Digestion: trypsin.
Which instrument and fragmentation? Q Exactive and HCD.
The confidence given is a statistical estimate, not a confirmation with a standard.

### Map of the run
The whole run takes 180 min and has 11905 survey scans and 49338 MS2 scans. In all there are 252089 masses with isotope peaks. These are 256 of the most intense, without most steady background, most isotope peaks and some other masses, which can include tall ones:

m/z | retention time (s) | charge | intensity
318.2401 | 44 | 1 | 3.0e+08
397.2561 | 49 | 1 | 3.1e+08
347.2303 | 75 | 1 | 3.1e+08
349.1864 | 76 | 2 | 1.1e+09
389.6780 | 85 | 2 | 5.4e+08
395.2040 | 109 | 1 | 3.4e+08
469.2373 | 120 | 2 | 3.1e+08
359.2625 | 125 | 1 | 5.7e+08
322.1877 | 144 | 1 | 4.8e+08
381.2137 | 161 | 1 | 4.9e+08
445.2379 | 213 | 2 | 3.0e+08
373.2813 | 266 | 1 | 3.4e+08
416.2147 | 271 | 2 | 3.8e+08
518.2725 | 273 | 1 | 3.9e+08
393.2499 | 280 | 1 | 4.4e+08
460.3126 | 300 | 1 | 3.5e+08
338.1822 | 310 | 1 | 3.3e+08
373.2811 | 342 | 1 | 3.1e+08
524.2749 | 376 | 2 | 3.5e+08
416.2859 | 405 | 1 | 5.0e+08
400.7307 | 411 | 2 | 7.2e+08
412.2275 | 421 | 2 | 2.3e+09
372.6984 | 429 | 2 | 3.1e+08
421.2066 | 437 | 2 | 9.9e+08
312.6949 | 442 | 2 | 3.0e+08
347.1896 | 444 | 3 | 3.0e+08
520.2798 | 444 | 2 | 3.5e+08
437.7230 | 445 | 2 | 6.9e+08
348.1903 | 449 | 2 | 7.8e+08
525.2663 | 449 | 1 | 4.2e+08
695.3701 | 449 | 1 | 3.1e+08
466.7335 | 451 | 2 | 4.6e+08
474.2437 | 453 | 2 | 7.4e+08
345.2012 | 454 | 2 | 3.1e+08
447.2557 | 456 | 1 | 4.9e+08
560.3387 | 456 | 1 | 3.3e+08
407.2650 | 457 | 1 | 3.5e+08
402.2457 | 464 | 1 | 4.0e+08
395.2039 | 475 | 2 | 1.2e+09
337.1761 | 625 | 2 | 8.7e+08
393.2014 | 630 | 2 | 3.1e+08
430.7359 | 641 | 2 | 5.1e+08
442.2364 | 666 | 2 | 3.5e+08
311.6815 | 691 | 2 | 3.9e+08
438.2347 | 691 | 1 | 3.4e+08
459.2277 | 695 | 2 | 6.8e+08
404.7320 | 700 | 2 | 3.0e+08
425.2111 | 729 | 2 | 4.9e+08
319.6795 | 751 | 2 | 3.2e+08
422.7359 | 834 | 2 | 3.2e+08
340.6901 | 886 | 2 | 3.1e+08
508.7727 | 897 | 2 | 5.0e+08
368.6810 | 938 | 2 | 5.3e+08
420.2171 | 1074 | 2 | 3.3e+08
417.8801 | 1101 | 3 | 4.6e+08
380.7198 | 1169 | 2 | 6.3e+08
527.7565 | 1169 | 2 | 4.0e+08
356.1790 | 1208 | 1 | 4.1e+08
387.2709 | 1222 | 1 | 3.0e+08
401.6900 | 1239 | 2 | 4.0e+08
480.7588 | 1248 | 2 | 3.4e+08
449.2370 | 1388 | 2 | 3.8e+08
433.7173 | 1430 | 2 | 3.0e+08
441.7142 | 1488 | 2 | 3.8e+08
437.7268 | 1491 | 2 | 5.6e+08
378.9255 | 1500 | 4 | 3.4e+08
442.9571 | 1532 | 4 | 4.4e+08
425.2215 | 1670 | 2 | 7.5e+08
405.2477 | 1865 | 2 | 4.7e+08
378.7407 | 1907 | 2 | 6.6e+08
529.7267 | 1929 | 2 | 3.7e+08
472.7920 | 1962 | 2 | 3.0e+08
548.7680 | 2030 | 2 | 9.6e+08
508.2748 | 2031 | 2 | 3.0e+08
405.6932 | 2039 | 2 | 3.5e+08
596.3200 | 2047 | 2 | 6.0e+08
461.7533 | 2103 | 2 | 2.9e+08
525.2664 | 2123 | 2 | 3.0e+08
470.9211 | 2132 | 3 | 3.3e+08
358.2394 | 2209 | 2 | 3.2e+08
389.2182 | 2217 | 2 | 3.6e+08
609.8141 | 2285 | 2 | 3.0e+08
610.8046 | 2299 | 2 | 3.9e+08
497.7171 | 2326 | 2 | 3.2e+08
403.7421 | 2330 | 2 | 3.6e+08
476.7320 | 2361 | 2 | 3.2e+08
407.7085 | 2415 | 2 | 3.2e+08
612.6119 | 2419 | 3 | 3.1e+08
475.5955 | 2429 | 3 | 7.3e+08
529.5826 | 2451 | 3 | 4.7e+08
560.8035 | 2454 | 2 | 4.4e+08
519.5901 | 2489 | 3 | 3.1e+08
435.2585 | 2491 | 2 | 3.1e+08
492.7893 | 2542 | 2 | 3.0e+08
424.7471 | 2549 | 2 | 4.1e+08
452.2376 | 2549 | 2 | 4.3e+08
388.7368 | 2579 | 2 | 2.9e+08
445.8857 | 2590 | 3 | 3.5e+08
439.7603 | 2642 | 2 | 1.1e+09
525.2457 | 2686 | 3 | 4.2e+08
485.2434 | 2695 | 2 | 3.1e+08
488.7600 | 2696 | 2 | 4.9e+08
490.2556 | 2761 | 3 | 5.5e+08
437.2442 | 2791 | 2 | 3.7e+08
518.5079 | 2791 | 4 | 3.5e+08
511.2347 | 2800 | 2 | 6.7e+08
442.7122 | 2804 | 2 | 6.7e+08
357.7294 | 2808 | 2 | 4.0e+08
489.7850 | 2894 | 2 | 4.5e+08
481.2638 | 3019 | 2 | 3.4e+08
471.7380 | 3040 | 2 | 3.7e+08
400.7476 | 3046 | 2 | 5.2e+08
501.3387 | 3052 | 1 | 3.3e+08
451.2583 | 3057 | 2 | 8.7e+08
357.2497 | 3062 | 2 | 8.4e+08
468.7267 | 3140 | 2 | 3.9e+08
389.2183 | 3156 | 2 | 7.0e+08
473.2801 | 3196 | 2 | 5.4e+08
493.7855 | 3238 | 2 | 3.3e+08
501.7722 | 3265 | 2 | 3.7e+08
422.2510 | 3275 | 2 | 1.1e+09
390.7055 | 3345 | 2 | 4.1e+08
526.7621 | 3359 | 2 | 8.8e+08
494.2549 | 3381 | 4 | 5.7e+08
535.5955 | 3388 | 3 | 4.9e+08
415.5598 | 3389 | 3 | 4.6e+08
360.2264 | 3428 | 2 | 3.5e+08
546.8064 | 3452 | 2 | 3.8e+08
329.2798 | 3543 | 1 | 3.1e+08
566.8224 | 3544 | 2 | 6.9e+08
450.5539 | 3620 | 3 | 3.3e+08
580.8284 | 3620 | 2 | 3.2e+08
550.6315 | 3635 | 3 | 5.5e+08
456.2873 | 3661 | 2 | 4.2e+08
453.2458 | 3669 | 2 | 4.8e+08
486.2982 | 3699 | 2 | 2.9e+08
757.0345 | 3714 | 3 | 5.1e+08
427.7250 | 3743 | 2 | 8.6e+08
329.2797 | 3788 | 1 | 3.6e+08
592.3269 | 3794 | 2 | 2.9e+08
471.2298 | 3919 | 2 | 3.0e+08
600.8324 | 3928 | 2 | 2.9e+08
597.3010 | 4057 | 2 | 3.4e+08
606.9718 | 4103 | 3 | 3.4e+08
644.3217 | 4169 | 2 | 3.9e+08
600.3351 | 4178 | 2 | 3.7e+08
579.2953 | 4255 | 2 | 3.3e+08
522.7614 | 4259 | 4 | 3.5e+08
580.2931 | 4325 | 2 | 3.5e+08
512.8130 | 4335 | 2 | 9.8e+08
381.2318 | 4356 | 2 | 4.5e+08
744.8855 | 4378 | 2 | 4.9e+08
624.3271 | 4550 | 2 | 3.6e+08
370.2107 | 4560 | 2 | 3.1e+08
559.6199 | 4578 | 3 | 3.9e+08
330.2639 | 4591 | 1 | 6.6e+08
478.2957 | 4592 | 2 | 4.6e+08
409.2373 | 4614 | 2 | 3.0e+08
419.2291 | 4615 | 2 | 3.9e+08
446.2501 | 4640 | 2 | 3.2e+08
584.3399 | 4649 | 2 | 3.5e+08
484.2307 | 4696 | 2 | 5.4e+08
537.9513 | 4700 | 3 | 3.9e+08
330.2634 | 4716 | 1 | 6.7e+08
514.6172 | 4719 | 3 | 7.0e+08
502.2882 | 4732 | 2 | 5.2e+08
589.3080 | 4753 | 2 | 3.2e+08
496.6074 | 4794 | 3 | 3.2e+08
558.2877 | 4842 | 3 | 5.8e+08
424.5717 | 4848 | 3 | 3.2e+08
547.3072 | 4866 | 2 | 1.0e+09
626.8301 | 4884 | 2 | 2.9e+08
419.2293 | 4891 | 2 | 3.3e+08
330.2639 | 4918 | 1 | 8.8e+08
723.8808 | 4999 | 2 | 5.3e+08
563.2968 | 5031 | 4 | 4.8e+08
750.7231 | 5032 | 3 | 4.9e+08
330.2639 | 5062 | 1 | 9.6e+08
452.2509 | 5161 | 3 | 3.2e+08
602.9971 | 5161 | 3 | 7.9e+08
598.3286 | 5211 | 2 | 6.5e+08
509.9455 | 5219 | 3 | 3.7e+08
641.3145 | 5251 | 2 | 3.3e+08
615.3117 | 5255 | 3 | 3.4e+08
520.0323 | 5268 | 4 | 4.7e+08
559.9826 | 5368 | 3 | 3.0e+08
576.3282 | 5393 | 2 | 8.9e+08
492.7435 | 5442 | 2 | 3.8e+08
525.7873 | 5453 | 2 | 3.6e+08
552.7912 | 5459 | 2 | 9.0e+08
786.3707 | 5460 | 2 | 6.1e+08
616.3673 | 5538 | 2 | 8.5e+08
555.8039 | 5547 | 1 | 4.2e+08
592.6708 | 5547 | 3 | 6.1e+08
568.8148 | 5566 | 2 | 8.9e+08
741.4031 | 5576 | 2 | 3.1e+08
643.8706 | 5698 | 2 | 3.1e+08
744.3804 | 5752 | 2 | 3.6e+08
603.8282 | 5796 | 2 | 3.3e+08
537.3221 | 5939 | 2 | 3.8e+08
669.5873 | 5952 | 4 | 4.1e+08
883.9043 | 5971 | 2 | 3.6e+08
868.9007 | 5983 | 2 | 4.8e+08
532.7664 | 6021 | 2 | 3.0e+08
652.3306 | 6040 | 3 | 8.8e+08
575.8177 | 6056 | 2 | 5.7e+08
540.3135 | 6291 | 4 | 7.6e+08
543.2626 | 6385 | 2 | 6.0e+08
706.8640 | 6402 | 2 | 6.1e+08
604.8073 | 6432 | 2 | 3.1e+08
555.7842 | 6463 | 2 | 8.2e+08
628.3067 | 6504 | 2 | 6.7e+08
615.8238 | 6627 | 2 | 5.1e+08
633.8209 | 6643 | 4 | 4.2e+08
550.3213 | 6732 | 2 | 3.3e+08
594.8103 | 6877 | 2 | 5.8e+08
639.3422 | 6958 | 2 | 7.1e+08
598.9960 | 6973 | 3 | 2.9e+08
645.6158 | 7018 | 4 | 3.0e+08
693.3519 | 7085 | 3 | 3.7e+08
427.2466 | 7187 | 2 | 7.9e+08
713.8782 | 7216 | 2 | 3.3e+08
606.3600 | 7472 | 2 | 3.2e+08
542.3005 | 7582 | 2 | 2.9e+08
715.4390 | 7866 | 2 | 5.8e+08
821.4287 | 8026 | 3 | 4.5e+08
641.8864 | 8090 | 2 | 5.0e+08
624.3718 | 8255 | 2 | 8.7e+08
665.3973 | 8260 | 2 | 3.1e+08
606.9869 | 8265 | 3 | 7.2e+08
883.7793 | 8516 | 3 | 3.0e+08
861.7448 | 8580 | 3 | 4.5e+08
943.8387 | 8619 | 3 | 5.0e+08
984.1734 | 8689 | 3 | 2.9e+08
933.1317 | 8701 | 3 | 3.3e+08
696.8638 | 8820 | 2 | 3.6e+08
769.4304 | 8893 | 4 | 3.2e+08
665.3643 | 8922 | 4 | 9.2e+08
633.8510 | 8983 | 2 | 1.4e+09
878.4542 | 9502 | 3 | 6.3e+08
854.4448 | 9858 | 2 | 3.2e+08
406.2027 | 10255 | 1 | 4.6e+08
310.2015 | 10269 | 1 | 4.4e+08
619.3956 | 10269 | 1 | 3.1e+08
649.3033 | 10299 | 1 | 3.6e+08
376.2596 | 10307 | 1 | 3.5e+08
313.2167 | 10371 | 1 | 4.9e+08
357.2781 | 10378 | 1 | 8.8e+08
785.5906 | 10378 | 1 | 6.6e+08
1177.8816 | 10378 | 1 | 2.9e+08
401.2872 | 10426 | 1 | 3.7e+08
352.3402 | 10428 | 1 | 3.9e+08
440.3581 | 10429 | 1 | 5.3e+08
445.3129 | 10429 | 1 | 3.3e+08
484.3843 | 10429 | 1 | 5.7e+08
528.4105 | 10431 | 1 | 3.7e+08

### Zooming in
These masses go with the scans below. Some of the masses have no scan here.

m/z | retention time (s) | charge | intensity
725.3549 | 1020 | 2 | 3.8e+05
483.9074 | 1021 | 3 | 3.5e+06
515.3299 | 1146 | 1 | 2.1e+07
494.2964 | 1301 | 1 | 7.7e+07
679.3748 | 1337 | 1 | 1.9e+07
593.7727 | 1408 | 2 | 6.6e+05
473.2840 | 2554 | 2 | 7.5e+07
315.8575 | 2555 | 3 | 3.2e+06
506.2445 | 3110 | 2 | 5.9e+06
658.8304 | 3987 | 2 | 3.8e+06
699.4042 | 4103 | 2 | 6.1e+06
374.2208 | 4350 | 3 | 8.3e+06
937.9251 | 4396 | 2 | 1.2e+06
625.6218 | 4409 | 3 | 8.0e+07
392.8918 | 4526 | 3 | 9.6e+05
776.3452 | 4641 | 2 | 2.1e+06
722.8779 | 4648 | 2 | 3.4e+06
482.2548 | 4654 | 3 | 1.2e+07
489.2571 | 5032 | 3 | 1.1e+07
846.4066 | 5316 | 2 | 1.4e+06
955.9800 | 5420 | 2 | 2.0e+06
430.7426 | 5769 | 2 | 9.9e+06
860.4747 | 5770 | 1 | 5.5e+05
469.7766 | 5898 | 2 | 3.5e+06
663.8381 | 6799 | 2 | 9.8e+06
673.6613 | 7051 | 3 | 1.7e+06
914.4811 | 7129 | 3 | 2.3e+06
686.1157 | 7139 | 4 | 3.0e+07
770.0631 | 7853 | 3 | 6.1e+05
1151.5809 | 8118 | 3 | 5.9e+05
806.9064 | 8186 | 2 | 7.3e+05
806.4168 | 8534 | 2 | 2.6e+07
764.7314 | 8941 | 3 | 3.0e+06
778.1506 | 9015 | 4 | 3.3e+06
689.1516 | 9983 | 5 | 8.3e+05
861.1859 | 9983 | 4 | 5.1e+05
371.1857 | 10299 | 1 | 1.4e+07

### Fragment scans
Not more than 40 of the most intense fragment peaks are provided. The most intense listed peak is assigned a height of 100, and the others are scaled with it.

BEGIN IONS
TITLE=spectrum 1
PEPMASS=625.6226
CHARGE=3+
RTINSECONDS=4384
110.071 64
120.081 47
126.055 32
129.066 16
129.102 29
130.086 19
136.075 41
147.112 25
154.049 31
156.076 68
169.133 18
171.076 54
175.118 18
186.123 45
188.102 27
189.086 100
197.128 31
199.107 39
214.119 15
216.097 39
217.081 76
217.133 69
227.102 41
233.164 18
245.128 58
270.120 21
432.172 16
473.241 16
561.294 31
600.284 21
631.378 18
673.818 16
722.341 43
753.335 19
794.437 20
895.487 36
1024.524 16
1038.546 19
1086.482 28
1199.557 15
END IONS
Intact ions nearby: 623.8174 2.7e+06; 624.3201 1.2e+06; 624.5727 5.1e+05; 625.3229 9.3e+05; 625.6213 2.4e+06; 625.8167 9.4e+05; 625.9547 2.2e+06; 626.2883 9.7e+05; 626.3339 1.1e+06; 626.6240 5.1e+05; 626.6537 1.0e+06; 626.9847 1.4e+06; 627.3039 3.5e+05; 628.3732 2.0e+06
Proposed peptide: SENTPFIDESLRTDNH 90%
Interpreted peaks:
immonium H 110.071
immonium F 120.081
y1 156.076
a2 189.086
b2 217.081
y2 270.120
b4 432.172
internal-PFID 473.241
y10^2 600.284
y11^2 673.818
y12^2 722.341
y9 1086.482
y10 1199.557

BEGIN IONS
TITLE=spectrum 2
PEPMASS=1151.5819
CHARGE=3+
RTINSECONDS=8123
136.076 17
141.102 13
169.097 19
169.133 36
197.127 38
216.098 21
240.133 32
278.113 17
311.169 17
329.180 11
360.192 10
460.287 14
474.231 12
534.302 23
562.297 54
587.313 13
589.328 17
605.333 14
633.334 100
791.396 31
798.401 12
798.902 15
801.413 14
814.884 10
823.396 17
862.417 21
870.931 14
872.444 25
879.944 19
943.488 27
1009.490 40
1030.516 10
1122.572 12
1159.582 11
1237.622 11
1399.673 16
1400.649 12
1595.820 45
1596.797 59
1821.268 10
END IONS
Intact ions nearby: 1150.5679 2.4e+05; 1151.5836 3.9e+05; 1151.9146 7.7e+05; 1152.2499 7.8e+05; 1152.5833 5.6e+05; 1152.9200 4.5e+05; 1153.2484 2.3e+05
Proposed peptide: REYIAPAAASQQGSSQLVPVYNIFASDELTAR 90%
Interpreted peaks:
immonium Y 136.076
internal-AP-CO 141.102
internal-AP 169.097
internal-VP-CO 169.133
internal-VP 197.127
internal-SQ 216.098
internal-APA 240.133
internal-YN 278.113
internal-APAA 311.169
internal-SQL 329.180
internal-PVY 360.192
y4 460.287
internal-PVYN 474.231
a4 534.302
b4 562.297
internal-PVYNI 587.313
y5 589.328
a5 605.333
b5 633.334
y7 791.396
y14^2 798.401
y14^2 isotope 798.902
b7 801.413
b16-NH3^2 814.884
b16^2 823.396
y8 862.417
b17-H2O^2 870.931
b17^2 879.944
b9 943.488
y9 1009.490
b10 1030.516
y10 1122.572
y12 1399.673
y14 1595.820

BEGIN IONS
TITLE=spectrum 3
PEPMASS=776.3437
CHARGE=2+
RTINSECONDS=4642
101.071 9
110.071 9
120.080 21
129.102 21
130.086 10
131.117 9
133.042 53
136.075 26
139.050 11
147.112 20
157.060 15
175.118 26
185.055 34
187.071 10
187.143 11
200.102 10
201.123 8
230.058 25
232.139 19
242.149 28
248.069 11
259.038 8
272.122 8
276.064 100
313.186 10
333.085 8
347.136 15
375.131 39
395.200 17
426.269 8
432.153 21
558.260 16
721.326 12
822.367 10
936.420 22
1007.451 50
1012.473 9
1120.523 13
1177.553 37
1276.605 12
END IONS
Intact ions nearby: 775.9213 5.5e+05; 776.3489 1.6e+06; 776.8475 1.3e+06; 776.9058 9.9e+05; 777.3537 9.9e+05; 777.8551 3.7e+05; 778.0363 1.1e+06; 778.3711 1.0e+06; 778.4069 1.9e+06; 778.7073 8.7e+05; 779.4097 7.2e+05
Proposed peptide: C[+57.0215]DVGIANTYYYGR 99%
Interpreted peaks:
a1 133.042
immonium Y 136.075
y1 175.118
y2 232.139
internal-GIA 242.149
a2 248.069
internal-DVG 272.122
b2 276.064
a3 347.136
b3 375.131
y3 395.200
b4 432.153
y4 558.260
y5 721.326
y6 822.367
y7 936.420
y8 1007.451
y9 1120.523
y10 1177.553
y11 1276.605

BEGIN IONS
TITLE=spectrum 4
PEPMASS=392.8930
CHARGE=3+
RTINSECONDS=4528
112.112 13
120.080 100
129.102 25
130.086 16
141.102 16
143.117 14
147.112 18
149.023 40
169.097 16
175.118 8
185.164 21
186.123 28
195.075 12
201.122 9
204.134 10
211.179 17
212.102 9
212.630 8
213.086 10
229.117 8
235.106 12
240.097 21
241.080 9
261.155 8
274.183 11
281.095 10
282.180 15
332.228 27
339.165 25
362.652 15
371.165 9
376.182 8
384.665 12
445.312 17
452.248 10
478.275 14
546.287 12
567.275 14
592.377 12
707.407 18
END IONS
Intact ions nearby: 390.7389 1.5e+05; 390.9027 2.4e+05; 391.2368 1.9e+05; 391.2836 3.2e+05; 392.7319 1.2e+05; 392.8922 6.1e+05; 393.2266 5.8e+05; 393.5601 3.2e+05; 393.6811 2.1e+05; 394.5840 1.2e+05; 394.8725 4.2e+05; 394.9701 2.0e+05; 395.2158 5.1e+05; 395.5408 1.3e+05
Proposed peptide: VEQIDKFLGK 98%
Interpreted peaks:
immonium F 120.080
y1-H2O 129.102
y1-NH3 130.086
y1 147.112
y2-H2O 186.123
a2 201.122
y2 204.134
b2 229.117
b3-H2O 339.165
b4-H2O 452.248
b5-H2O 567.275
y5 592.377
y6 707.407

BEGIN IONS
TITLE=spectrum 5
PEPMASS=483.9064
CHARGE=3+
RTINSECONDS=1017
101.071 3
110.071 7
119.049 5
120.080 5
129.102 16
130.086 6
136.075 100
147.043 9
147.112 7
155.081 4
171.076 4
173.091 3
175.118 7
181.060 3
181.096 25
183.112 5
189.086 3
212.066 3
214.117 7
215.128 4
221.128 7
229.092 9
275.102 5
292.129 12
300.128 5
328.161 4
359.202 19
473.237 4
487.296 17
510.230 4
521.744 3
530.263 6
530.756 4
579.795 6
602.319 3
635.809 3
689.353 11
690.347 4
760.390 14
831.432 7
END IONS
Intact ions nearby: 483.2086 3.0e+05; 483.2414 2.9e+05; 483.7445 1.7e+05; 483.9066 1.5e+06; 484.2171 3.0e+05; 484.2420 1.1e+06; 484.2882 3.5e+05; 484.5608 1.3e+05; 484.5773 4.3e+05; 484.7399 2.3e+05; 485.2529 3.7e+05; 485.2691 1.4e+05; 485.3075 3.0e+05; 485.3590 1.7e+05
Proposed peptide: YQVNNAASDKPSR 99%
Interpreted peaks:
immonium Q 101.071
immonium Y 136.075
y1 175.118
internal-VN 214.117
internal-NN 229.092
b2-NH3 275.102
b2 292.129
internal-NNA 300.128
internal-VNN 328.161
y3 359.202
y9^2 473.237
y4 487.296
y10-NH3^2 521.744
y10^2 530.263
y11^2 579.795
y5 602.319
y6 689.353
y7 760.390
y8 831.432

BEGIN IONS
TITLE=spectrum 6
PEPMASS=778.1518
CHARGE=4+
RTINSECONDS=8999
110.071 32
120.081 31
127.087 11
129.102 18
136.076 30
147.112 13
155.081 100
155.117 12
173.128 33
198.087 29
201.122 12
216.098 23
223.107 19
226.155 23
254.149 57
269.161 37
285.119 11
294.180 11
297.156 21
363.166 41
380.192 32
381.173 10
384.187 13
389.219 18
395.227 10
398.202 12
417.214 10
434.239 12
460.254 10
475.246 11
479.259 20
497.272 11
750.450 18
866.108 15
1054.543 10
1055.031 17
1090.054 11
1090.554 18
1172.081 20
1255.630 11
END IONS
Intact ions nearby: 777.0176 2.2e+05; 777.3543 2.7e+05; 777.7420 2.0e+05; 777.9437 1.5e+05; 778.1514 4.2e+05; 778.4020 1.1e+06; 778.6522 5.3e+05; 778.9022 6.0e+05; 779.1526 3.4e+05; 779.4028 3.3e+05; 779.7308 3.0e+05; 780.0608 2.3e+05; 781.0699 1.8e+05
Proposed peptide: GGTVSIPGVYAGPIHGFLMGDAFDK[+57.0215]GLTFK 40%; else something else 60%
Interpreted peaks:
immonium H 110.071
immonium F 120.081
y1-H2O 129.102
immonium Y 136.076
y1 147.112
b3-H2O 198.087
b3 216.098
internal-PGV 254.149
y2 294.180
b4-H2O 297.156
b5-H2O 384.187
y3 395.227
internal-PGVY 417.214
b6-H2O 497.272
y6 750.450
y19^2 1054.543
y20^2 1090.054
y20^2 isotope 1090.554
y11 1255.630

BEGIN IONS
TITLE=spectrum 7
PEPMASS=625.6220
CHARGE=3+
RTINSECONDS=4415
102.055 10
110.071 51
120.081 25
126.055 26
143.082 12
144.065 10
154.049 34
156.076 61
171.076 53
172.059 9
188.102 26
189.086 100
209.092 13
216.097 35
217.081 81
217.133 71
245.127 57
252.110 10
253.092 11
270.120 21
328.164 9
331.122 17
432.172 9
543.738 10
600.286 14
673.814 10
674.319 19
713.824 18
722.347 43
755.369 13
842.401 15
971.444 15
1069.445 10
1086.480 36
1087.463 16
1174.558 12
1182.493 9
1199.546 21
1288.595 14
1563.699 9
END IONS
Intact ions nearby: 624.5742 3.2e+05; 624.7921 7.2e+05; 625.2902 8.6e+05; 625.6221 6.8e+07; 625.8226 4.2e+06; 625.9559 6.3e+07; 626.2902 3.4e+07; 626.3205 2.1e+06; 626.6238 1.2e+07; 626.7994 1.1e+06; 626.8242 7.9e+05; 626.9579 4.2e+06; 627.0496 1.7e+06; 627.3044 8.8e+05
The same precursor as scan 1. The peaks in common include scan 1's b4, y1, y2, y9, y10, y10^2, y11^2 and y12^2.
Proposed peptide: SENTPFIDESLRTDNH 99%
Interpreted peaks:
immonium E 102.055
immonium H 110.071
immonium F 120.081
y1 156.076
internal-NT-CO 188.102
a2 189.086
internal-NT 216.097
b2 217.081
internal-PF-CO 217.133
internal-PF 245.127
y2-H2O 252.110
y2-NH3 253.092
y2 270.120
b3 331.122
b4 432.172
y9^2 543.738
y10^2 600.286
y11^2 673.814
y12-NH3^2 713.824
y12^2 722.347
y6 755.369
y7 842.401
y8 971.444
y9-NH3 1069.445
y9 1086.480
y10 1199.546

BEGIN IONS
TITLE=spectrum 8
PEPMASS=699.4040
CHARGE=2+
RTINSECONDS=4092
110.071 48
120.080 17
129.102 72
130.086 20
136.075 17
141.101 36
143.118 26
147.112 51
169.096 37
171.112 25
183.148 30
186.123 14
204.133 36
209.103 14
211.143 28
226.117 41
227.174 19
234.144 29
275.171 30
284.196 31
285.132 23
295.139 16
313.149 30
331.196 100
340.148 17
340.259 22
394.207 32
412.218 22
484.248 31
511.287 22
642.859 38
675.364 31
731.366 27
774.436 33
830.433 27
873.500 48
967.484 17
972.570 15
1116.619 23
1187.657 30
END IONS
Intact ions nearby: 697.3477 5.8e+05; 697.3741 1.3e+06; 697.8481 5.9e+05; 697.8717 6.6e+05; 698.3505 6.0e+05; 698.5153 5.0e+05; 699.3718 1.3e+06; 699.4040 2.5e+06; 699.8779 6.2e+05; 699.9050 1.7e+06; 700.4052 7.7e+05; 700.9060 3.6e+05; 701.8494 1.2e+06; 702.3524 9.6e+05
Proposed peptide: IPAGSVVVSGSLPSK 99%
Interpreted peaks:
y1-H2O 129.102
y1-NH3 130.086
y1 147.112
a2 183.148
b2 211.143
internal-PAG 226.117
y2 234.144
internal-PAGS 313.149
y3 331.196
internal-PAGSV 412.218
internal-PAGSVV 511.287
y14^2 642.859
y7 675.364
y8 774.436
y9 873.500
y10 972.570
y12 1116.619
y13 1187.657

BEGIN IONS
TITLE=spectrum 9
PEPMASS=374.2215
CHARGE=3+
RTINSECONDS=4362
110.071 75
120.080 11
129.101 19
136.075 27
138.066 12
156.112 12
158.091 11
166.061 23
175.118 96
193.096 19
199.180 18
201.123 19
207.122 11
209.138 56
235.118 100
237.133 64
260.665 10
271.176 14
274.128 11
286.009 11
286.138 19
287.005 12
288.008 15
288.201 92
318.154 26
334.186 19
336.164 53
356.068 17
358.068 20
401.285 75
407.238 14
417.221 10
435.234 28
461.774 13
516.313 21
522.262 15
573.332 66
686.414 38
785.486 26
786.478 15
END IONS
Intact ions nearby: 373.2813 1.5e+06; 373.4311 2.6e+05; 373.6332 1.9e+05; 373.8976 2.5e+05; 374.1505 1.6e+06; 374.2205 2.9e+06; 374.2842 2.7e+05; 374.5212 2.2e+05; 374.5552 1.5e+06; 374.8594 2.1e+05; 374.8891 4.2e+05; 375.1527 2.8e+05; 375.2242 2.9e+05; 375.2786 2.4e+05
Proposed peptide: TPHVLGDLIR 99%
Interpreted peaks:
immonium H 110.071
y1-NH3 158.091
y1 175.118
internal-PH-CO 207.122
internal-HV-CO 209.138
internal-PH 235.118
internal-HV 237.133
y2-NH3 271.176
internal-LGD 286.138
y2 288.201
b3-H2O 318.154
internal-PHV 334.186
b3 336.164
y3 401.285
a4 407.238
b8^2 417.221
b4 435.234
y8^2 461.774
y4 516.313
y5 573.332
y6 686.414
y7 785.486

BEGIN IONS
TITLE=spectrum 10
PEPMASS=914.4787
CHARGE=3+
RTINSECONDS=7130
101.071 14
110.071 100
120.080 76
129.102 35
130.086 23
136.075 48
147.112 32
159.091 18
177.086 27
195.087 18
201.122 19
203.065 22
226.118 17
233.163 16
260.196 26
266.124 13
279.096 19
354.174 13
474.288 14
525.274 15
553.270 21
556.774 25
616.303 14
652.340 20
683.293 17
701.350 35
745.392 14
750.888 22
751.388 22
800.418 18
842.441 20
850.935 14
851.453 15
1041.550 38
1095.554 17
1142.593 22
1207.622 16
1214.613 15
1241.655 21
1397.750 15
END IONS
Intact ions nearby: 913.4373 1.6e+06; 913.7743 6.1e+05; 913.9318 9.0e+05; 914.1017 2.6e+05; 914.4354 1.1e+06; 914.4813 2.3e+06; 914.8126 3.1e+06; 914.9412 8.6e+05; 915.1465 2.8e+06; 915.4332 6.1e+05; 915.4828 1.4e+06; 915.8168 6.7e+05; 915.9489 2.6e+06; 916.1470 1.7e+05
Proposed peptide: ISSQHVANWLAHGVVTPQQVDDVLK 99%
Interpreted peaks:
immonium Q 101.071
immonium H 110.071
y1-H2O 129.102
y1-NH3 130.086
y1 147.112
immonium W 159.091
internal-HG 195.087
b2 201.122
internal-PQ 226.118
y2 260.196
internal-QH 266.124
internal-PQQ 354.174
y4 474.288
a5 525.274
b5 553.270
b6 652.340
internal-PQQVDD 683.293
b13^2 701.350
b14^2 750.888
b14^2 isotope 751.388
b15^2 800.418
b16-NH3^2 842.441
b16^2 850.935
y16-NH3^2 851.453
y9 1041.550
y10 1142.593
b11 1207.622
y11 1241.655
y13 1397.750

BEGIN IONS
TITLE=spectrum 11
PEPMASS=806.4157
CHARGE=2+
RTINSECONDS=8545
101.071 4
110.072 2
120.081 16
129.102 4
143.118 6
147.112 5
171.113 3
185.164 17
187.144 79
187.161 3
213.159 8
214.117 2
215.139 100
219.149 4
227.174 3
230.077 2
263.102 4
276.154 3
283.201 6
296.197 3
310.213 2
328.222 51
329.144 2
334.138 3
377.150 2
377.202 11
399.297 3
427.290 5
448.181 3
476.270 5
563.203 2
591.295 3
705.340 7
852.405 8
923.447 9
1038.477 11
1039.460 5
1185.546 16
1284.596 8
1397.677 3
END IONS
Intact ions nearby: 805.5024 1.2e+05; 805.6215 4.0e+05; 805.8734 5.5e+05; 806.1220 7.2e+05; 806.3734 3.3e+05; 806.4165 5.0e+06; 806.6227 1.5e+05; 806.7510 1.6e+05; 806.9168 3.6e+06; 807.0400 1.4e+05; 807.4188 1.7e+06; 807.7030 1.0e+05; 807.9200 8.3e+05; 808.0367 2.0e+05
Proposed peptide: TLLVFDAFNDVTEK 99%
Interpreted peaks:
immonium F 120.081
y1-H2O 129.102
y1 147.112
internal-LV-CO 185.164
a2 187.144
internal-LV 213.159
b2 215.139
internal-LL 227.174
internal-ND 230.077
internal-FD 263.102
y2 276.154
b3-H2O 310.213
b3 328.222
internal-NDV 329.144
internal-FDA 334.138
y3 377.202
a4 399.297
b4 427.290
internal-DAFN 448.181
y4 476.270
y5 591.295
y6 705.340
y7 852.405
y8 923.447
y9 1038.477
y10 1185.546
y11 1284.596

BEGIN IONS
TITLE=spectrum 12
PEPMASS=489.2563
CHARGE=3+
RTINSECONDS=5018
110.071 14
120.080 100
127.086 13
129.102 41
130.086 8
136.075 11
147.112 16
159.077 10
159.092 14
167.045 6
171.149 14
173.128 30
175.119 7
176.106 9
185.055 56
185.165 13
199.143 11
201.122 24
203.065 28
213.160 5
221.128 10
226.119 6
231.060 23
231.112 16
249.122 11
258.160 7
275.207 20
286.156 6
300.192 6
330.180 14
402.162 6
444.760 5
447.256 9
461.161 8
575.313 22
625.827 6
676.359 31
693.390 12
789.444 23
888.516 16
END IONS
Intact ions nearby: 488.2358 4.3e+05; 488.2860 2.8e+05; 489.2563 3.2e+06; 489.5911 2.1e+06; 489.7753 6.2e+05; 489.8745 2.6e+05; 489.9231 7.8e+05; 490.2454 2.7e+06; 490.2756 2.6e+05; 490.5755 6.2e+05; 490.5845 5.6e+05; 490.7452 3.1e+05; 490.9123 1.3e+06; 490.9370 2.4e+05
Proposed peptide: DDFTVVLTGAGDKK 99%
Interpreted peaks:
immonium F 120.080
y1-H2O 129.102
y1-NH3 130.086
y1 147.112
internal-TG 159.077
internal-VV-CO 171.149
internal-TV-CO 173.128
internal-VL-CO 185.165
internal-VV 199.143
internal-TV 201.122
a2 203.065
internal-VL 213.160
internal-FT-CO 221.128
b2 231.060
internal-FT-H2O 231.112
internal-FT 249.122
y2 275.207
internal-TVV 300.192
y9^2 444.760
y4 447.256
b4-H2O 461.161
y6 575.313
y7 676.359
y8 789.444
y9 888.516

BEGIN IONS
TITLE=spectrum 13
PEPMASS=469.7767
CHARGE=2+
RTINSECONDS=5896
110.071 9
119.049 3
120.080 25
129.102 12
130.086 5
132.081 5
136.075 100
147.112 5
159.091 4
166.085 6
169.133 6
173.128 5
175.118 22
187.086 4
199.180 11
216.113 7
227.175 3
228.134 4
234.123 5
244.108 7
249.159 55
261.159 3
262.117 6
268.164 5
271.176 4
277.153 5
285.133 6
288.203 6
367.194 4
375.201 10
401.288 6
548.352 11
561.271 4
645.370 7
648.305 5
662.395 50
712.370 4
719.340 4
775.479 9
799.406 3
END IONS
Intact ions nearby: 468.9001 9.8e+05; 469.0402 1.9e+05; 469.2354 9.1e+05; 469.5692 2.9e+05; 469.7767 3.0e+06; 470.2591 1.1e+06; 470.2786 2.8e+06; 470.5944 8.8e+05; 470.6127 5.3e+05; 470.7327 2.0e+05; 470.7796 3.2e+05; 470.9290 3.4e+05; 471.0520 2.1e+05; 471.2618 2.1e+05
Proposed peptide: YINFLIR 99%
Interpreted peaks:
immonium F 120.080
immonium Y 136.075
y1 175.118
internal-LI-CO 199.180
internal-LI 227.175
internal-IN 228.134
internal-NF-CO 234.123
a2 249.159
internal-FL 261.159
internal-NF 262.117
y2-NH3 271.176
b2 277.153
y2 288.203
internal-INF 375.201
y3 401.288
y4 548.352
y5-NH3 645.370
y5 662.395
y6 775.479

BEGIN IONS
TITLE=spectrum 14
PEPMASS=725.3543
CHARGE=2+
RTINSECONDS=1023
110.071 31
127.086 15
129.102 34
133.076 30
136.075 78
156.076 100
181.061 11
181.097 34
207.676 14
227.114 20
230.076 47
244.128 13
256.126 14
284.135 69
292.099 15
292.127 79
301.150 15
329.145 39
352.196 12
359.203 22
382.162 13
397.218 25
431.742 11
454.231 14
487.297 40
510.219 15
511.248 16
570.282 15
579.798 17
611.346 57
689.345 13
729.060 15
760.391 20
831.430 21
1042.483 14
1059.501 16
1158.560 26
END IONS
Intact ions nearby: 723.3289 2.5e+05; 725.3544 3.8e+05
The same neutral mass as scan 5, in a different charge state and at about the same time. Recurring here: that scan's b2, y3, y4, y6, y7, y8 and y11^2.
Proposed peptide: YQVNNAASDKPSR 99%
Interpreted peaks:
immonium Y 136.075
b2 292.127
y3 359.203
y4 487.297
y11^2 579.798
y6 689.345
y7 760.391
y8 831.430
y10-NH3 1042.483
y10 1059.501

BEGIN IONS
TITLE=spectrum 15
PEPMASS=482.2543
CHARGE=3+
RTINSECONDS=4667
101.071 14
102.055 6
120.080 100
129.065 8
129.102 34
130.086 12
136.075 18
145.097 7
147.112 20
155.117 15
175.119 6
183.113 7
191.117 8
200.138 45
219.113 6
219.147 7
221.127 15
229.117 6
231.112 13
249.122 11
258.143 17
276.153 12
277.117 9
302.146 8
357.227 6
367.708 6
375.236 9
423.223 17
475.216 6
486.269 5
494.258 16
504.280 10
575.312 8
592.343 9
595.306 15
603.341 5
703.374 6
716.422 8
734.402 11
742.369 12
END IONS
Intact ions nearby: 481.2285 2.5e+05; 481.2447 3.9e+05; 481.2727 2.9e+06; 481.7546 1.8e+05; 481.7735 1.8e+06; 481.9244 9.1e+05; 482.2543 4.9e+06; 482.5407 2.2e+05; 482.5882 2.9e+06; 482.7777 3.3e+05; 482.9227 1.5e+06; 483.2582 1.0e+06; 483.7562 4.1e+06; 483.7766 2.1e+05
Proposed peptide: KFVEAQFTAFEK 99%
Interpreted peaks:
immonium Q 101.071
immonium E 102.055
immonium F 120.080
y1-H2O 129.102
y1-NH3 130.086
y1 147.112
internal-AF-CO 191.117
internal-AF 219.113
internal-FT-CO 221.127
internal-VE 229.117
internal-FT-H2O 231.112
internal-FT 249.122
y2-H2O 258.143
y2 276.153
internal-FE 277.117
b3-H2O 357.227
b3 375.236
y3 423.223
b4-H2O 486.269
y4 494.258
b4 504.280
b5 575.312
y5 595.306
b6 703.374
y6 742.369

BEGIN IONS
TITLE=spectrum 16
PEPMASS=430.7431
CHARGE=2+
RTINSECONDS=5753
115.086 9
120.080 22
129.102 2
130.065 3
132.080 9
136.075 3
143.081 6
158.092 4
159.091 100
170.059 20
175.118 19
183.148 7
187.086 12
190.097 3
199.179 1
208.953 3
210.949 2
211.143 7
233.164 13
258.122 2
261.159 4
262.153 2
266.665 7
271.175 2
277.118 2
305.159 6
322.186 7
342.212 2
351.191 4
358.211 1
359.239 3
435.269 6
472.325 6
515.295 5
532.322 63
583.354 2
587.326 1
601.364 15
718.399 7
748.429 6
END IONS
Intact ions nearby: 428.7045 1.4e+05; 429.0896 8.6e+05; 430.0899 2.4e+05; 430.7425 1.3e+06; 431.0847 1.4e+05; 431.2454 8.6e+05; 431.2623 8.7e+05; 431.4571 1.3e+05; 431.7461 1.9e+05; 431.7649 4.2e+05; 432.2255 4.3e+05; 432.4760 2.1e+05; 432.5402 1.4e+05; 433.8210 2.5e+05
Proposed peptide: AAWPIFR 99%
Interpreted peaks:
a2 115.086
immonium F 120.080
b2 143.081
y1-NH3 158.092
immonium W 159.091
y1 175.118
internal-PI-CO 183.148
internal-PI 211.143
internal-IF-CO 233.164
internal-AW 258.122
internal-IF 261.159
y4^2 266.665
y2-NH3 305.159
y2 322.186
y5-NH3^2 351.191
internal-PIF 358.211
y3 435.269
y4-NH3 515.295
y4 532.322
y5 718.399

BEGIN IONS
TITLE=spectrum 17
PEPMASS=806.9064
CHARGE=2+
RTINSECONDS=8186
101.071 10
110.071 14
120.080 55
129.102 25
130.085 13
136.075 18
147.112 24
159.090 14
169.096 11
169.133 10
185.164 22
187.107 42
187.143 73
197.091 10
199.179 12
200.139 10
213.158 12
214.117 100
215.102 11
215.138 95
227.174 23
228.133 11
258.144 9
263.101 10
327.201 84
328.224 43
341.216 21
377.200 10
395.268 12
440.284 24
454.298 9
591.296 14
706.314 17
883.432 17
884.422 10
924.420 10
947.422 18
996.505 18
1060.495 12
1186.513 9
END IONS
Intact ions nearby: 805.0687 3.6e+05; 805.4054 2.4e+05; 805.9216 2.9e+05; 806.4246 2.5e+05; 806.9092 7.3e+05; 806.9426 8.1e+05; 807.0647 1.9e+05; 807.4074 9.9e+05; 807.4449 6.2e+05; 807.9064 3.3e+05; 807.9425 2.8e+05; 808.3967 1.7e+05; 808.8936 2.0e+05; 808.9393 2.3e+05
Against scan 11, the neutral mass is about 0.98 Da heavier. The peaks in common include that scan's b2, b3, y1, y3 and y5. Shifted by that mass: that scan's y6 to 706.314, y8 to 924.420, y10 to 1186.513.
Proposed peptide: TLLVFDAFN[+0.9840]DVTEK 99%
Interpreted peaks:
immonium F 120.080
y1-H2O 129.102
y1-NH3 130.085
y1 147.112
a2 187.143
b2 215.138
y2-H2O 258.144
b3 328.224
y3 377.200
y5 591.296
y6 706.314
y8 924.420
y10 1186.513

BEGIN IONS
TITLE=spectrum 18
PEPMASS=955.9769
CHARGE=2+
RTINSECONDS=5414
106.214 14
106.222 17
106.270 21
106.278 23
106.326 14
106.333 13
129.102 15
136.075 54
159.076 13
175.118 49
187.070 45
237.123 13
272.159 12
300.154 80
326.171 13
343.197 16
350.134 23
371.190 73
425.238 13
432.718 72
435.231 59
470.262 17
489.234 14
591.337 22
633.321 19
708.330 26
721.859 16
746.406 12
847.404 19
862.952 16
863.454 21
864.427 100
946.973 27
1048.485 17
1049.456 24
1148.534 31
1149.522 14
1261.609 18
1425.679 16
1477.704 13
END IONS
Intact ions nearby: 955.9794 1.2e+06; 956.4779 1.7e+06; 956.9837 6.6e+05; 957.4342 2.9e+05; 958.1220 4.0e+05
Proposed peptide: none found

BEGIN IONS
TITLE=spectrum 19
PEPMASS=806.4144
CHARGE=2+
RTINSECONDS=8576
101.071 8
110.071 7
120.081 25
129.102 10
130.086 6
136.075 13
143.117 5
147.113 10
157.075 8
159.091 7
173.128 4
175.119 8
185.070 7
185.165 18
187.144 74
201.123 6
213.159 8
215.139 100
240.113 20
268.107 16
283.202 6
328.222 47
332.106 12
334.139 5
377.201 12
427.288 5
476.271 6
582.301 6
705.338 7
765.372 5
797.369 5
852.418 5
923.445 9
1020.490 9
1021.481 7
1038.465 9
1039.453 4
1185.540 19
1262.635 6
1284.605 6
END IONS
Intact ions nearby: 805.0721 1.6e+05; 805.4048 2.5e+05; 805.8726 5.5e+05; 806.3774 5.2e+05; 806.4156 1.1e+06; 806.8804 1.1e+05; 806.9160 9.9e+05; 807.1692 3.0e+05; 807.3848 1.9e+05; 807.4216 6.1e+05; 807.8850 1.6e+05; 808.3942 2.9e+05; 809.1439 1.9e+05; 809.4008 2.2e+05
Same precursor as scan 11. Recurring here: that scan's y3, y4, y6, y7, y8, y9, y10 and y11.
Proposed peptide: TLLVFDAFNDVTEK 99%
Interpreted peaks:
immonium F 120.081
y1-H2O 129.102
y1-NH3 130.086
y1 147.113
internal-VT-CO 173.128
internal-LV-CO 185.165
a2 187.144
internal-VT 201.123
internal-LV 213.159
b2 215.139
b3 328.222
internal-FDA 334.139
y3 377.201
b4 427.288
y4 476.271
y6 705.338
y7 852.418
y8 923.445
y9 1038.465
y10 1185.540
y11 1284.605

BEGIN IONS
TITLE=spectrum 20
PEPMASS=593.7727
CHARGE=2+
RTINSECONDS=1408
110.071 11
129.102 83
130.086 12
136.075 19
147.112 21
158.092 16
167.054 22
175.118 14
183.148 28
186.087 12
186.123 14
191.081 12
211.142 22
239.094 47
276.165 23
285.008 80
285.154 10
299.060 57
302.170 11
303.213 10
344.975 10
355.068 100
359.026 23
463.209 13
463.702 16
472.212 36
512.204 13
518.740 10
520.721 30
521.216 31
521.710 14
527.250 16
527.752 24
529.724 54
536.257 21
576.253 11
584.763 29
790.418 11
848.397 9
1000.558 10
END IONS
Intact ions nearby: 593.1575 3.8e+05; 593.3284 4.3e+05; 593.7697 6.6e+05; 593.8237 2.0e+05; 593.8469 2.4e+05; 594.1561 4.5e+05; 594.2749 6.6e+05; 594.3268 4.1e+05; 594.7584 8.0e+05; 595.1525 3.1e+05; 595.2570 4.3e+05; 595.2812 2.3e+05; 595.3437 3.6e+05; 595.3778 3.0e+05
Proposed peptide: unknown

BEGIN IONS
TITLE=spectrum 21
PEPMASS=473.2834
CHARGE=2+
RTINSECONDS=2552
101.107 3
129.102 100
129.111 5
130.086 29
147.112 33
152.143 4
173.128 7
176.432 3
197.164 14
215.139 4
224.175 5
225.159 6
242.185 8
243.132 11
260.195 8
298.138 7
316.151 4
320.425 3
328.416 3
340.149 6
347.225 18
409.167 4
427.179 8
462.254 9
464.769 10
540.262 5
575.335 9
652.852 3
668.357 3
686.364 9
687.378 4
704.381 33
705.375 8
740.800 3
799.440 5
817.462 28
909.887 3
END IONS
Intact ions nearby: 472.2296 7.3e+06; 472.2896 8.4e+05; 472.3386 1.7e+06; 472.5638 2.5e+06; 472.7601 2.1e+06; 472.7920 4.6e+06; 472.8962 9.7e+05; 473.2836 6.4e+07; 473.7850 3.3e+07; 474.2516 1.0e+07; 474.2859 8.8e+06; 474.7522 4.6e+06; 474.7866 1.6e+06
Proposed peptide: KLEIDSLK 99%
Interpreted peaks:
a1 101.107
y1-H2O 129.102
y1-NH3 130.086
y1 147.112
internal-LE-CO 215.139
b2-H2O 224.175
b2-NH3 225.159
b2 242.185
internal-LE 243.132
y2 260.195
internal-IDS-H2O 298.138
internal-IDS 316.151
y3 347.225
y4 462.254
precursor-NH3^2 464.769
y5 575.335
b6-H2O 668.357
b6 686.364
y6 704.381
b7 799.440
y7 817.462

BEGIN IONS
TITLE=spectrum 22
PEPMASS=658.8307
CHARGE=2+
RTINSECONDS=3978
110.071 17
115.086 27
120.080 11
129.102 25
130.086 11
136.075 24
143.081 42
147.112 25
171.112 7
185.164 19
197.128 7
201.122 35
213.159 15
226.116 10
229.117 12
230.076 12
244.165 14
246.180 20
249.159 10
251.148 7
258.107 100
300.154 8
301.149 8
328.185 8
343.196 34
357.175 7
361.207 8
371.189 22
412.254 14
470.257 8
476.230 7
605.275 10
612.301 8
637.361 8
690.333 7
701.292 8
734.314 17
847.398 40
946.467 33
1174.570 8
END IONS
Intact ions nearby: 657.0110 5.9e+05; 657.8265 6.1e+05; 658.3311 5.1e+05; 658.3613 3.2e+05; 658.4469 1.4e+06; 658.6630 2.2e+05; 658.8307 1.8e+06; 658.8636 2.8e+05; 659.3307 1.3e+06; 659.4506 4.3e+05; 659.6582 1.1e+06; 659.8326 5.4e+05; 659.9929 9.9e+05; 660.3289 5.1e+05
Proposed peptide: AADIVLEEDDVK 99%
Interpreted peaks:
a2 115.086
y1-H2O 129.102
y1-NH3 130.086
b2 143.081
y1 147.112
internal-IV-CO 185.164
internal-DI-CO 201.122
internal-IV 213.159
internal-DI 229.117
y2 246.180
b3 258.107
internal-ADI 300.154
internal-DIV 328.185
y3-H2O 343.196
y3 361.207
b4 371.189
b5 470.257
y4 476.230
y5 605.275
y6 734.314
y7 847.398
y8 946.467
y10 1174.570

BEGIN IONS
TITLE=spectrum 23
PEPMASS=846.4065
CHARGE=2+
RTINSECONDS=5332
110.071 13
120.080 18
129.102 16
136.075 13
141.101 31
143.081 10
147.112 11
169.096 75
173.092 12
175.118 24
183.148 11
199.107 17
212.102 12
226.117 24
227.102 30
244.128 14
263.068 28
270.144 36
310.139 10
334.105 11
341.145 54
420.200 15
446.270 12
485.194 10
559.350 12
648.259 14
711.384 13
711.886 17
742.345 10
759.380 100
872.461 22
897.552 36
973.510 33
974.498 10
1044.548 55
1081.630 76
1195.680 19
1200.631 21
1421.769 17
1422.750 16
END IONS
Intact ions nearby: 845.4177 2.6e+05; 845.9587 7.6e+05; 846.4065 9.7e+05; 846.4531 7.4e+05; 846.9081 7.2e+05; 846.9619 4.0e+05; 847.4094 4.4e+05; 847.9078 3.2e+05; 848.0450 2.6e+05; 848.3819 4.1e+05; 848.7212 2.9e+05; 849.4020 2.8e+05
Proposed peptide: AAM[+15.9949]DSGVATLPIENMR 99%
Interpreted peaks:
b2 143.081
y1 175.118
b3-CH4SO 226.117
internal-SGV 244.128
internal-AM[+15.9949]D 334.105
b4-CH4SO 341.145
y3 420.200
b6-CH4SO 485.194
b7 648.259
y6-NH3 742.345
y6 759.380
y7 872.461
y8 973.510
y9 1044.548
y11 1200.631

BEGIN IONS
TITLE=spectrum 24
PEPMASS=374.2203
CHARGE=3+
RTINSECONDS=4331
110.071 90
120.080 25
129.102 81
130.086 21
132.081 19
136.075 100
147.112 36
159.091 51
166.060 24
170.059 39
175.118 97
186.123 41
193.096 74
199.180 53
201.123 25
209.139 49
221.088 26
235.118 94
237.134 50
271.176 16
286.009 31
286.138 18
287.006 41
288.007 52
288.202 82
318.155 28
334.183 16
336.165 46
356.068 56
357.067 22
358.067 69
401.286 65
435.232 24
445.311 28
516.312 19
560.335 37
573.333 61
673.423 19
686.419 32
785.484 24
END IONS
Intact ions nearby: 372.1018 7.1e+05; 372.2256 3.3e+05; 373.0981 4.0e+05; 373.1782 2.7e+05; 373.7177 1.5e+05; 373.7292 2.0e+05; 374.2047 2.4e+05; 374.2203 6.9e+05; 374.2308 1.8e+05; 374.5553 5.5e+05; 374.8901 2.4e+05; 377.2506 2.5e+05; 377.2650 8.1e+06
Same precursor as scan 9. Recurring here: that scan's b4, y1, y2, y3, y4, y5, y6 and y7.
Proposed peptide: TPHVLGDLIR 99%
Interpreted peaks:
immonium H 110.071
y1 175.118
y2-NH3 271.176
internal-LGD 286.138
y2 288.202
b3-H2O 318.155
b3 336.165
y3 401.286
b4 435.232
y4 516.312
y5 573.333
y6 686.419
y7 785.484

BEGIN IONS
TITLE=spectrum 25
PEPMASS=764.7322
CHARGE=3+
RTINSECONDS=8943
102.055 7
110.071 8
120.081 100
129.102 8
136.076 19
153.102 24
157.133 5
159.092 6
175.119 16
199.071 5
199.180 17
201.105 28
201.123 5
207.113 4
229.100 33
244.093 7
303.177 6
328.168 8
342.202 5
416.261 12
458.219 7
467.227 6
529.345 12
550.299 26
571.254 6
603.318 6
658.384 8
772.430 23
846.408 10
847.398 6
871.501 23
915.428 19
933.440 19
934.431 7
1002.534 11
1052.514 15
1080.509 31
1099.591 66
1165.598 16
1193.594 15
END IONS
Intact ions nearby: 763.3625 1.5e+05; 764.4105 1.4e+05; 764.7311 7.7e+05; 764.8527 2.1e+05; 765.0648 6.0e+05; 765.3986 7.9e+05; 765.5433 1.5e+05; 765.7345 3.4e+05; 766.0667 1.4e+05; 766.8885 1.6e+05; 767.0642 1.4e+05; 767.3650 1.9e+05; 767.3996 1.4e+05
Proposed peptide: RFGLEGGESFIPMVNEIIQR 99%
Interpreted peaks:
immonium E 102.055
immonium F 120.081
y1 175.119
internal-PM-CO 201.105
internal-PM 229.100
internal-NE 244.093
y2 303.177
internal-PMV 328.168
y3 416.261
b9-H2O^2 458.219
b9^2 467.227
y4 529.345
y9^2 550.299
internal-PMVNE 571.254
b5 603.318
y5 658.384
y6 772.430
b8 846.408
y7 871.501
b9-H2O 915.428
b9 933.440
y8 1002.534
a10 1052.514
b10 1080.509
y9 1099.591
a11 1165.598
b11 1193.594

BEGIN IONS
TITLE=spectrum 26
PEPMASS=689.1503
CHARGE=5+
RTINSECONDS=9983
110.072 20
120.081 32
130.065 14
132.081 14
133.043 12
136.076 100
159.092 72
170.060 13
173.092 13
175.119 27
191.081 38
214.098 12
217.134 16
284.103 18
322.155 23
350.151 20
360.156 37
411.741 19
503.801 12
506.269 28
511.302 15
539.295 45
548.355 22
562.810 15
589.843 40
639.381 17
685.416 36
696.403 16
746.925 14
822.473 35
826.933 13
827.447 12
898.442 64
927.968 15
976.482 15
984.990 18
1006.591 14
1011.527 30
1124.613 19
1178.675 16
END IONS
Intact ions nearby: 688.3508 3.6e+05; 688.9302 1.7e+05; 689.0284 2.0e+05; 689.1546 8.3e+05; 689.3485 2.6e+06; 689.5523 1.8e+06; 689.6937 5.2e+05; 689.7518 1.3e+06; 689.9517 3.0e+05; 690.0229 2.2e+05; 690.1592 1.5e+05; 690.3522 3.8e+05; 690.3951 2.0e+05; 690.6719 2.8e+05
Proposed peptide: GERPVPFDLLYWNSDC[+57.0215]TNVTAALHHFLLR 99%
Interpreted peaks:
immonium H 110.072
immonium F 120.081
immonium C(cam) 133.043
immonium Y 136.076
immonium W 159.092
internal-TA 173.092
y1 175.119
internal-YW-CO 322.155
internal-YW 350.151
internal-PFD 360.156
y6^2 411.741
y8^2 503.801
b9^2 506.269
a5 511.302
b5 539.295
y4 548.355
b10^2 562.810
y10^2 589.843
y11^2 639.381
y5 685.416
y12^2 696.403
y13^2 746.925
y6 822.473
y14^2 826.933
b8 898.442
y16^2 927.968
y17-NH3^2 976.482
y17^2 984.990
y8 1006.591
b9 1011.527
b10 1124.613
y10 1178.675

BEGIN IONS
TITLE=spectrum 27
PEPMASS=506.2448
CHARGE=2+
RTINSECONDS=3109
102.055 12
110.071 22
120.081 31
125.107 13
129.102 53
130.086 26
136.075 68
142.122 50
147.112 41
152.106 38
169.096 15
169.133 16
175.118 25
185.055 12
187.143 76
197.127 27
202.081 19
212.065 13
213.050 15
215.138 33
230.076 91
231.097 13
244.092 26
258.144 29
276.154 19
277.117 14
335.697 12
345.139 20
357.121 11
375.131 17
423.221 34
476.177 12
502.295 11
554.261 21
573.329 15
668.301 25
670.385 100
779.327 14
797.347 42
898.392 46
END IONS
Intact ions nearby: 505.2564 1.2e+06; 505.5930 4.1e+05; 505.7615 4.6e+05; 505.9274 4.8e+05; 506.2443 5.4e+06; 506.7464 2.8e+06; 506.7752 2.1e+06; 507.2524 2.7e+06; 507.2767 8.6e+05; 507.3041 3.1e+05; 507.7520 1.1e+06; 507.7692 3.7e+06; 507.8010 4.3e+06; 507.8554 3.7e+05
Proposed peptide: LTENMFEK 99%
Interpreted peaks:
immonium E 102.055
immonium F 120.081
y1-H2O 129.102
y1-NH3 130.086
y1 147.112
a2 187.143
b2-H2O 197.127
b2 215.138
y2-H2O 258.144
y2 276.154
internal-TEN 345.139
internal-ENM-H2O 357.121
internal-ENM 375.131
y3 423.221
internal-TENM 476.177
y4 554.261
y5 668.301
y6-H2O 779.327
y6 797.347
y7 898.392

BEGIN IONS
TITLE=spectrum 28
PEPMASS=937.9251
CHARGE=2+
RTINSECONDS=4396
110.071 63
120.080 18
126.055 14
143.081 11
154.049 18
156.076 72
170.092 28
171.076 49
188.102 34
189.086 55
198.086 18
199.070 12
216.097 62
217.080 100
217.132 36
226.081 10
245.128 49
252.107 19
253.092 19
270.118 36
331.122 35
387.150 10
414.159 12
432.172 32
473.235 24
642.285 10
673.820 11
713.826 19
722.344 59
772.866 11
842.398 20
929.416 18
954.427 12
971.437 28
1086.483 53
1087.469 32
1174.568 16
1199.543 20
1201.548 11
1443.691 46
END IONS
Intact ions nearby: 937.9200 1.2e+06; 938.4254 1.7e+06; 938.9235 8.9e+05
Same neutral mass as scan 7, at another charge and at about the same time. Recurring here: that scan's y1, y2, y7, y8, y9, y10, y11^2 and y12^2.
Proposed peptide: SENTPFIDESLRTDNH 99%
Interpreted peaks:
immonium H 110.071
immonium F 120.080
y1 156.076
internal-NT-CO 188.102
a2 189.086
internal-NT-H2O 198.086
b2-H2O 199.070
internal-NT 216.097
b2 217.080
internal-PF-CO 217.132
internal-PF 245.128
y2-H2O 252.107
y2-NH3 253.092
y2 270.118
b3 331.122
b4-H2O 414.159
b4 432.172
internal-PFID 473.235
y5 642.285
y11^2 673.820
y12-NH3^2 713.826
y12^2 722.344
y13^2 772.866
y7 842.398
precursor-NH3^2 929.416
y8-NH3 954.427
y8 971.437
y9 1086.483
y10 1199.543
y12 1443.691

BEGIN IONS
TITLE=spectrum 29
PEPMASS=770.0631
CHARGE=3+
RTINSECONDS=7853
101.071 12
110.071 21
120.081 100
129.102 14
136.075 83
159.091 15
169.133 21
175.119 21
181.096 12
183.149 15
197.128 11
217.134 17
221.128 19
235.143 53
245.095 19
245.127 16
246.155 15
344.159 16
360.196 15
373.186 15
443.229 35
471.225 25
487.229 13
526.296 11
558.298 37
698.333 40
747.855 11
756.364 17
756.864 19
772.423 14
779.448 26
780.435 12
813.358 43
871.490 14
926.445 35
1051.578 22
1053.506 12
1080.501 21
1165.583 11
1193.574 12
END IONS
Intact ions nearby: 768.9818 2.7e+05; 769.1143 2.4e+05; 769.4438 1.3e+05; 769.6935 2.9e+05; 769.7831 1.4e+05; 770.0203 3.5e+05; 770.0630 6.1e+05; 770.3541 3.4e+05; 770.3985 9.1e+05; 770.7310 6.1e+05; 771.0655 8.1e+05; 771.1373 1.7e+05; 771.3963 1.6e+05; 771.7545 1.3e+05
Compared with scan 25, the neutral mass is about 15.99 Da heavier. The peaks in common include scan 25's b10, b11, y1, y6 and y7. Shifted by that mass, divided by the ion's charge: scan 25's y9^2 to 558.298.
Proposed peptide: RFGLEGGESFIPM[+15.9949]VNEIIQR 90%
Interpreted peaks:
immonium Q 101.071
immonium F 120.081
y1 175.119
internal-PM[+15.9949]V 344.159
y9-CH4SO^2 526.296
y9^2 558.298
y6 772.423
y7 871.490
y9-CH4SO 1051.578
b10 1080.501
a11 1165.583
b11 1193.574

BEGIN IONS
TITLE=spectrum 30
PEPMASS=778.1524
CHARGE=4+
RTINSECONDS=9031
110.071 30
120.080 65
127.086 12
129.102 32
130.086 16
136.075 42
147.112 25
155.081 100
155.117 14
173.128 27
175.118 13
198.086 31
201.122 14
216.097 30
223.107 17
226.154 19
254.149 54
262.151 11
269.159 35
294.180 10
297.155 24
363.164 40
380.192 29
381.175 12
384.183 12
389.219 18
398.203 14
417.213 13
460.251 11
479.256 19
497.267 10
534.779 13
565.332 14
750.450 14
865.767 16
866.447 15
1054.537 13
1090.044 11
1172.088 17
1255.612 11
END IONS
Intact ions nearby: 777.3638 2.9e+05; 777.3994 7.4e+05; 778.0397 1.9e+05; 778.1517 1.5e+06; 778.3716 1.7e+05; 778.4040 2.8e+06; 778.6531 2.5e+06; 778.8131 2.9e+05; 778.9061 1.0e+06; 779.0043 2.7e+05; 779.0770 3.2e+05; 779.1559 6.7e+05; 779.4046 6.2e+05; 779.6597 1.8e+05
Proposed peptide: GGTVSIPGVYAGPIHGFLMGDAFDK[+57.0215]GLTFK 40%; else something else 60%
Interpreted peaks:
immonium H 110.071
immonium F 120.080
internal-PG-CO 127.086
y1-H2O 129.102
y1-NH3 130.086
immonium Y 136.075
y1 147.112
internal-PG 155.081
internal-TV-CO 173.128
b3-H2O 198.086
internal-TV 201.122
b3 216.097
internal-PGV 254.149
y2 294.180
b4-H2O 297.155
b5-H2O 384.183
internal-PGVY 417.213
b6-H2O 497.267
y5 565.332
y6 750.450
y24^3 865.767
y19^2 1054.537
y20^2 1090.044
y11 1255.612

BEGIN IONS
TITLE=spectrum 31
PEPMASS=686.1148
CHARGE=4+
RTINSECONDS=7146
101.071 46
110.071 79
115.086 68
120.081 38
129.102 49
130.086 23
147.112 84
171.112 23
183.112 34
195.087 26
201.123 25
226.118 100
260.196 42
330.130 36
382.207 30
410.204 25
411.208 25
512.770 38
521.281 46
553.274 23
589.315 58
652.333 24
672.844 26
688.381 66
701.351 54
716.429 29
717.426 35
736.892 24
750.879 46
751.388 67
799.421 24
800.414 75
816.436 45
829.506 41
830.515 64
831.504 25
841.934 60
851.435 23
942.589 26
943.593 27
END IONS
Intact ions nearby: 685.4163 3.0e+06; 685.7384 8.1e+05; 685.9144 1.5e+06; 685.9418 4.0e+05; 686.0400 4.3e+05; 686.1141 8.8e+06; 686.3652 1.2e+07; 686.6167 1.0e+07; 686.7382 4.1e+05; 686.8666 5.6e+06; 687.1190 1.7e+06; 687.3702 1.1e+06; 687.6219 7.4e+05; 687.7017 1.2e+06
The same neutral mass as scan 10, in a different charge state and at about the same time. The peaks in common include that scan's b2, b5, b6, b13^2, b14^2, b15^2, y1 and y2.
Proposed peptide: ISSQHVANWLAHGVVTPQQVDDVLK 99%
Interpreted peaks:
immonium Q 101.071
immonium H 110.071
y1-H2O 129.102
y1-NH3 130.086
y1 147.112
internal-VA 171.112
b2-H2O 183.112
internal-HG 195.087
b2 201.123
internal-PQ 226.118
y2 260.196
internal-VDD 330.130
b8-H2O^2 410.204
y9-NH3^2 512.770
y9^2 521.281
b5 553.274
y5 589.315
b6 652.333
b12^2 672.844
y6 688.381
b13^2 701.351
b14^2 750.879
b14^2 isotope 751.388
y7-NH3 799.421
b15^2 800.414
y7 816.436
b16-H2O^2 841.934

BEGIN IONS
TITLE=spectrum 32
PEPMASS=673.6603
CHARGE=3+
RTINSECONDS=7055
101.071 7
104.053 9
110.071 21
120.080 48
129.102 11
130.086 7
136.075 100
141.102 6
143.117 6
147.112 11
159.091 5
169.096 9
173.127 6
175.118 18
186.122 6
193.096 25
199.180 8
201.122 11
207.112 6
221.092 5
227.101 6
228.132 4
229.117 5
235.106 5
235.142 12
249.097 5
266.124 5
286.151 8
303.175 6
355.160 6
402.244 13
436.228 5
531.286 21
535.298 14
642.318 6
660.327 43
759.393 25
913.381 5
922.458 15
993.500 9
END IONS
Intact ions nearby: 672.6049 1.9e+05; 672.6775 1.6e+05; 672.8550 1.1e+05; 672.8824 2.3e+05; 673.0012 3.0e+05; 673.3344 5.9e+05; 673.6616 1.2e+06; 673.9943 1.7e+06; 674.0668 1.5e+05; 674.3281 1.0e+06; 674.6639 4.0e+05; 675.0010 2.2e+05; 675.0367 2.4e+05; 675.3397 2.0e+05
Proposed peptide: GYFGDK[+57.0215]GMLAYVEEVQR 60%; else GYFGDKGM[+57.0215]LAYVEEVQR 10%; else something else 30%
Interpreted peaks for the first candidate:
immonium Q 101.071
immonium M 104.053
immonium F 120.080
immonium Y 136.075
y1 175.118
a2 193.096
internal-VE-CO 201.122
internal-AY-CO 207.112
b2 221.092
internal-VQ 228.132
internal-VE 229.117
internal-AY 235.106
y2-NH3 286.151
y2 303.175
y3 402.244
y4 531.286
y5-H2O 642.318
y5 660.327
y6 759.393
b8 913.381
y7 922.458
y8 993.500

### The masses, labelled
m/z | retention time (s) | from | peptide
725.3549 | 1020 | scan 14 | YQVNNAASDKPSR
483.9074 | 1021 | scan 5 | YQVNNAASDKPSR
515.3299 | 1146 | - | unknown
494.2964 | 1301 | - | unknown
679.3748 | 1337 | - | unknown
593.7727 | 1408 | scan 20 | unknown
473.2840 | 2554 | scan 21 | KLEIDSLK
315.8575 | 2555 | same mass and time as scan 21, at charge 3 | KLEIDSLK
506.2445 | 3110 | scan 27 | LTENMFEK
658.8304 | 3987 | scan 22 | AADIVLEEDDVK
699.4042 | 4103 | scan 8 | IPAGSVVVSGSLPSK
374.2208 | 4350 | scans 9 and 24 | TPHVLGDLIR
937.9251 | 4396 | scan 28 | SENTPFIDESLRTDNH
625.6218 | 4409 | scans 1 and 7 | SENTPFIDESLRTDNH
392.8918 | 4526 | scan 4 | VEQIDKFLGK
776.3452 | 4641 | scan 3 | C[+57.0215]DVGIANTYYYGR
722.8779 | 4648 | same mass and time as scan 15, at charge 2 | KFVEAQFTAFEK
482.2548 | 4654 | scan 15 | KFVEAQFTAFEK
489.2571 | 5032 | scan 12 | DDFTVVLTGAGDKK
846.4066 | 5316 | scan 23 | AAM[+15.9949]DSGVATLPIENMR
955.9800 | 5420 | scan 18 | unknown
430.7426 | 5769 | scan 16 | AAWPIFR
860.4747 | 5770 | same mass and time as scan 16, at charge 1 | AAWPIFR
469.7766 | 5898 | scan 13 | YINFLIR
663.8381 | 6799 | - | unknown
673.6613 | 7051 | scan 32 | GYFGDK[+57.0215]GMLAYVEEVQR (uncertain)
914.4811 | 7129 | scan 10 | ISSQHVANWLAHGVVTPQQVDDVLK
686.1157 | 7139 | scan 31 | ISSQHVANWLAHGVVTPQQVDDVLK
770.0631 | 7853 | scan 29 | RFGLEGGESFIPM[+15.9949]VNEIIQR
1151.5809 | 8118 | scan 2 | REYIAPAAASQQGSSQLVPVYNIFASDELTAR
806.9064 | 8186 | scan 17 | TLLVFDAFN[+0.9840]DVTEK
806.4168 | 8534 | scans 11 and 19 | TLLVFDAFNDVTEK
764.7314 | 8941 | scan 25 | RFGLEGGESFIPMVNEIIQR
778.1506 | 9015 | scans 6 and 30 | GGTVSIPGVYAGPIHGFLMGDAFDK[+57.0215]GLTFK (only a guess)
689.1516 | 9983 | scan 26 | GERPVPFDLLYWNSDC[+57.0215]TNVTAALHHFLLR
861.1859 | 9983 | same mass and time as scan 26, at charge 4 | GERPVPFDLLYWNSDC[+57.0215]TNVTAALHHFLLR
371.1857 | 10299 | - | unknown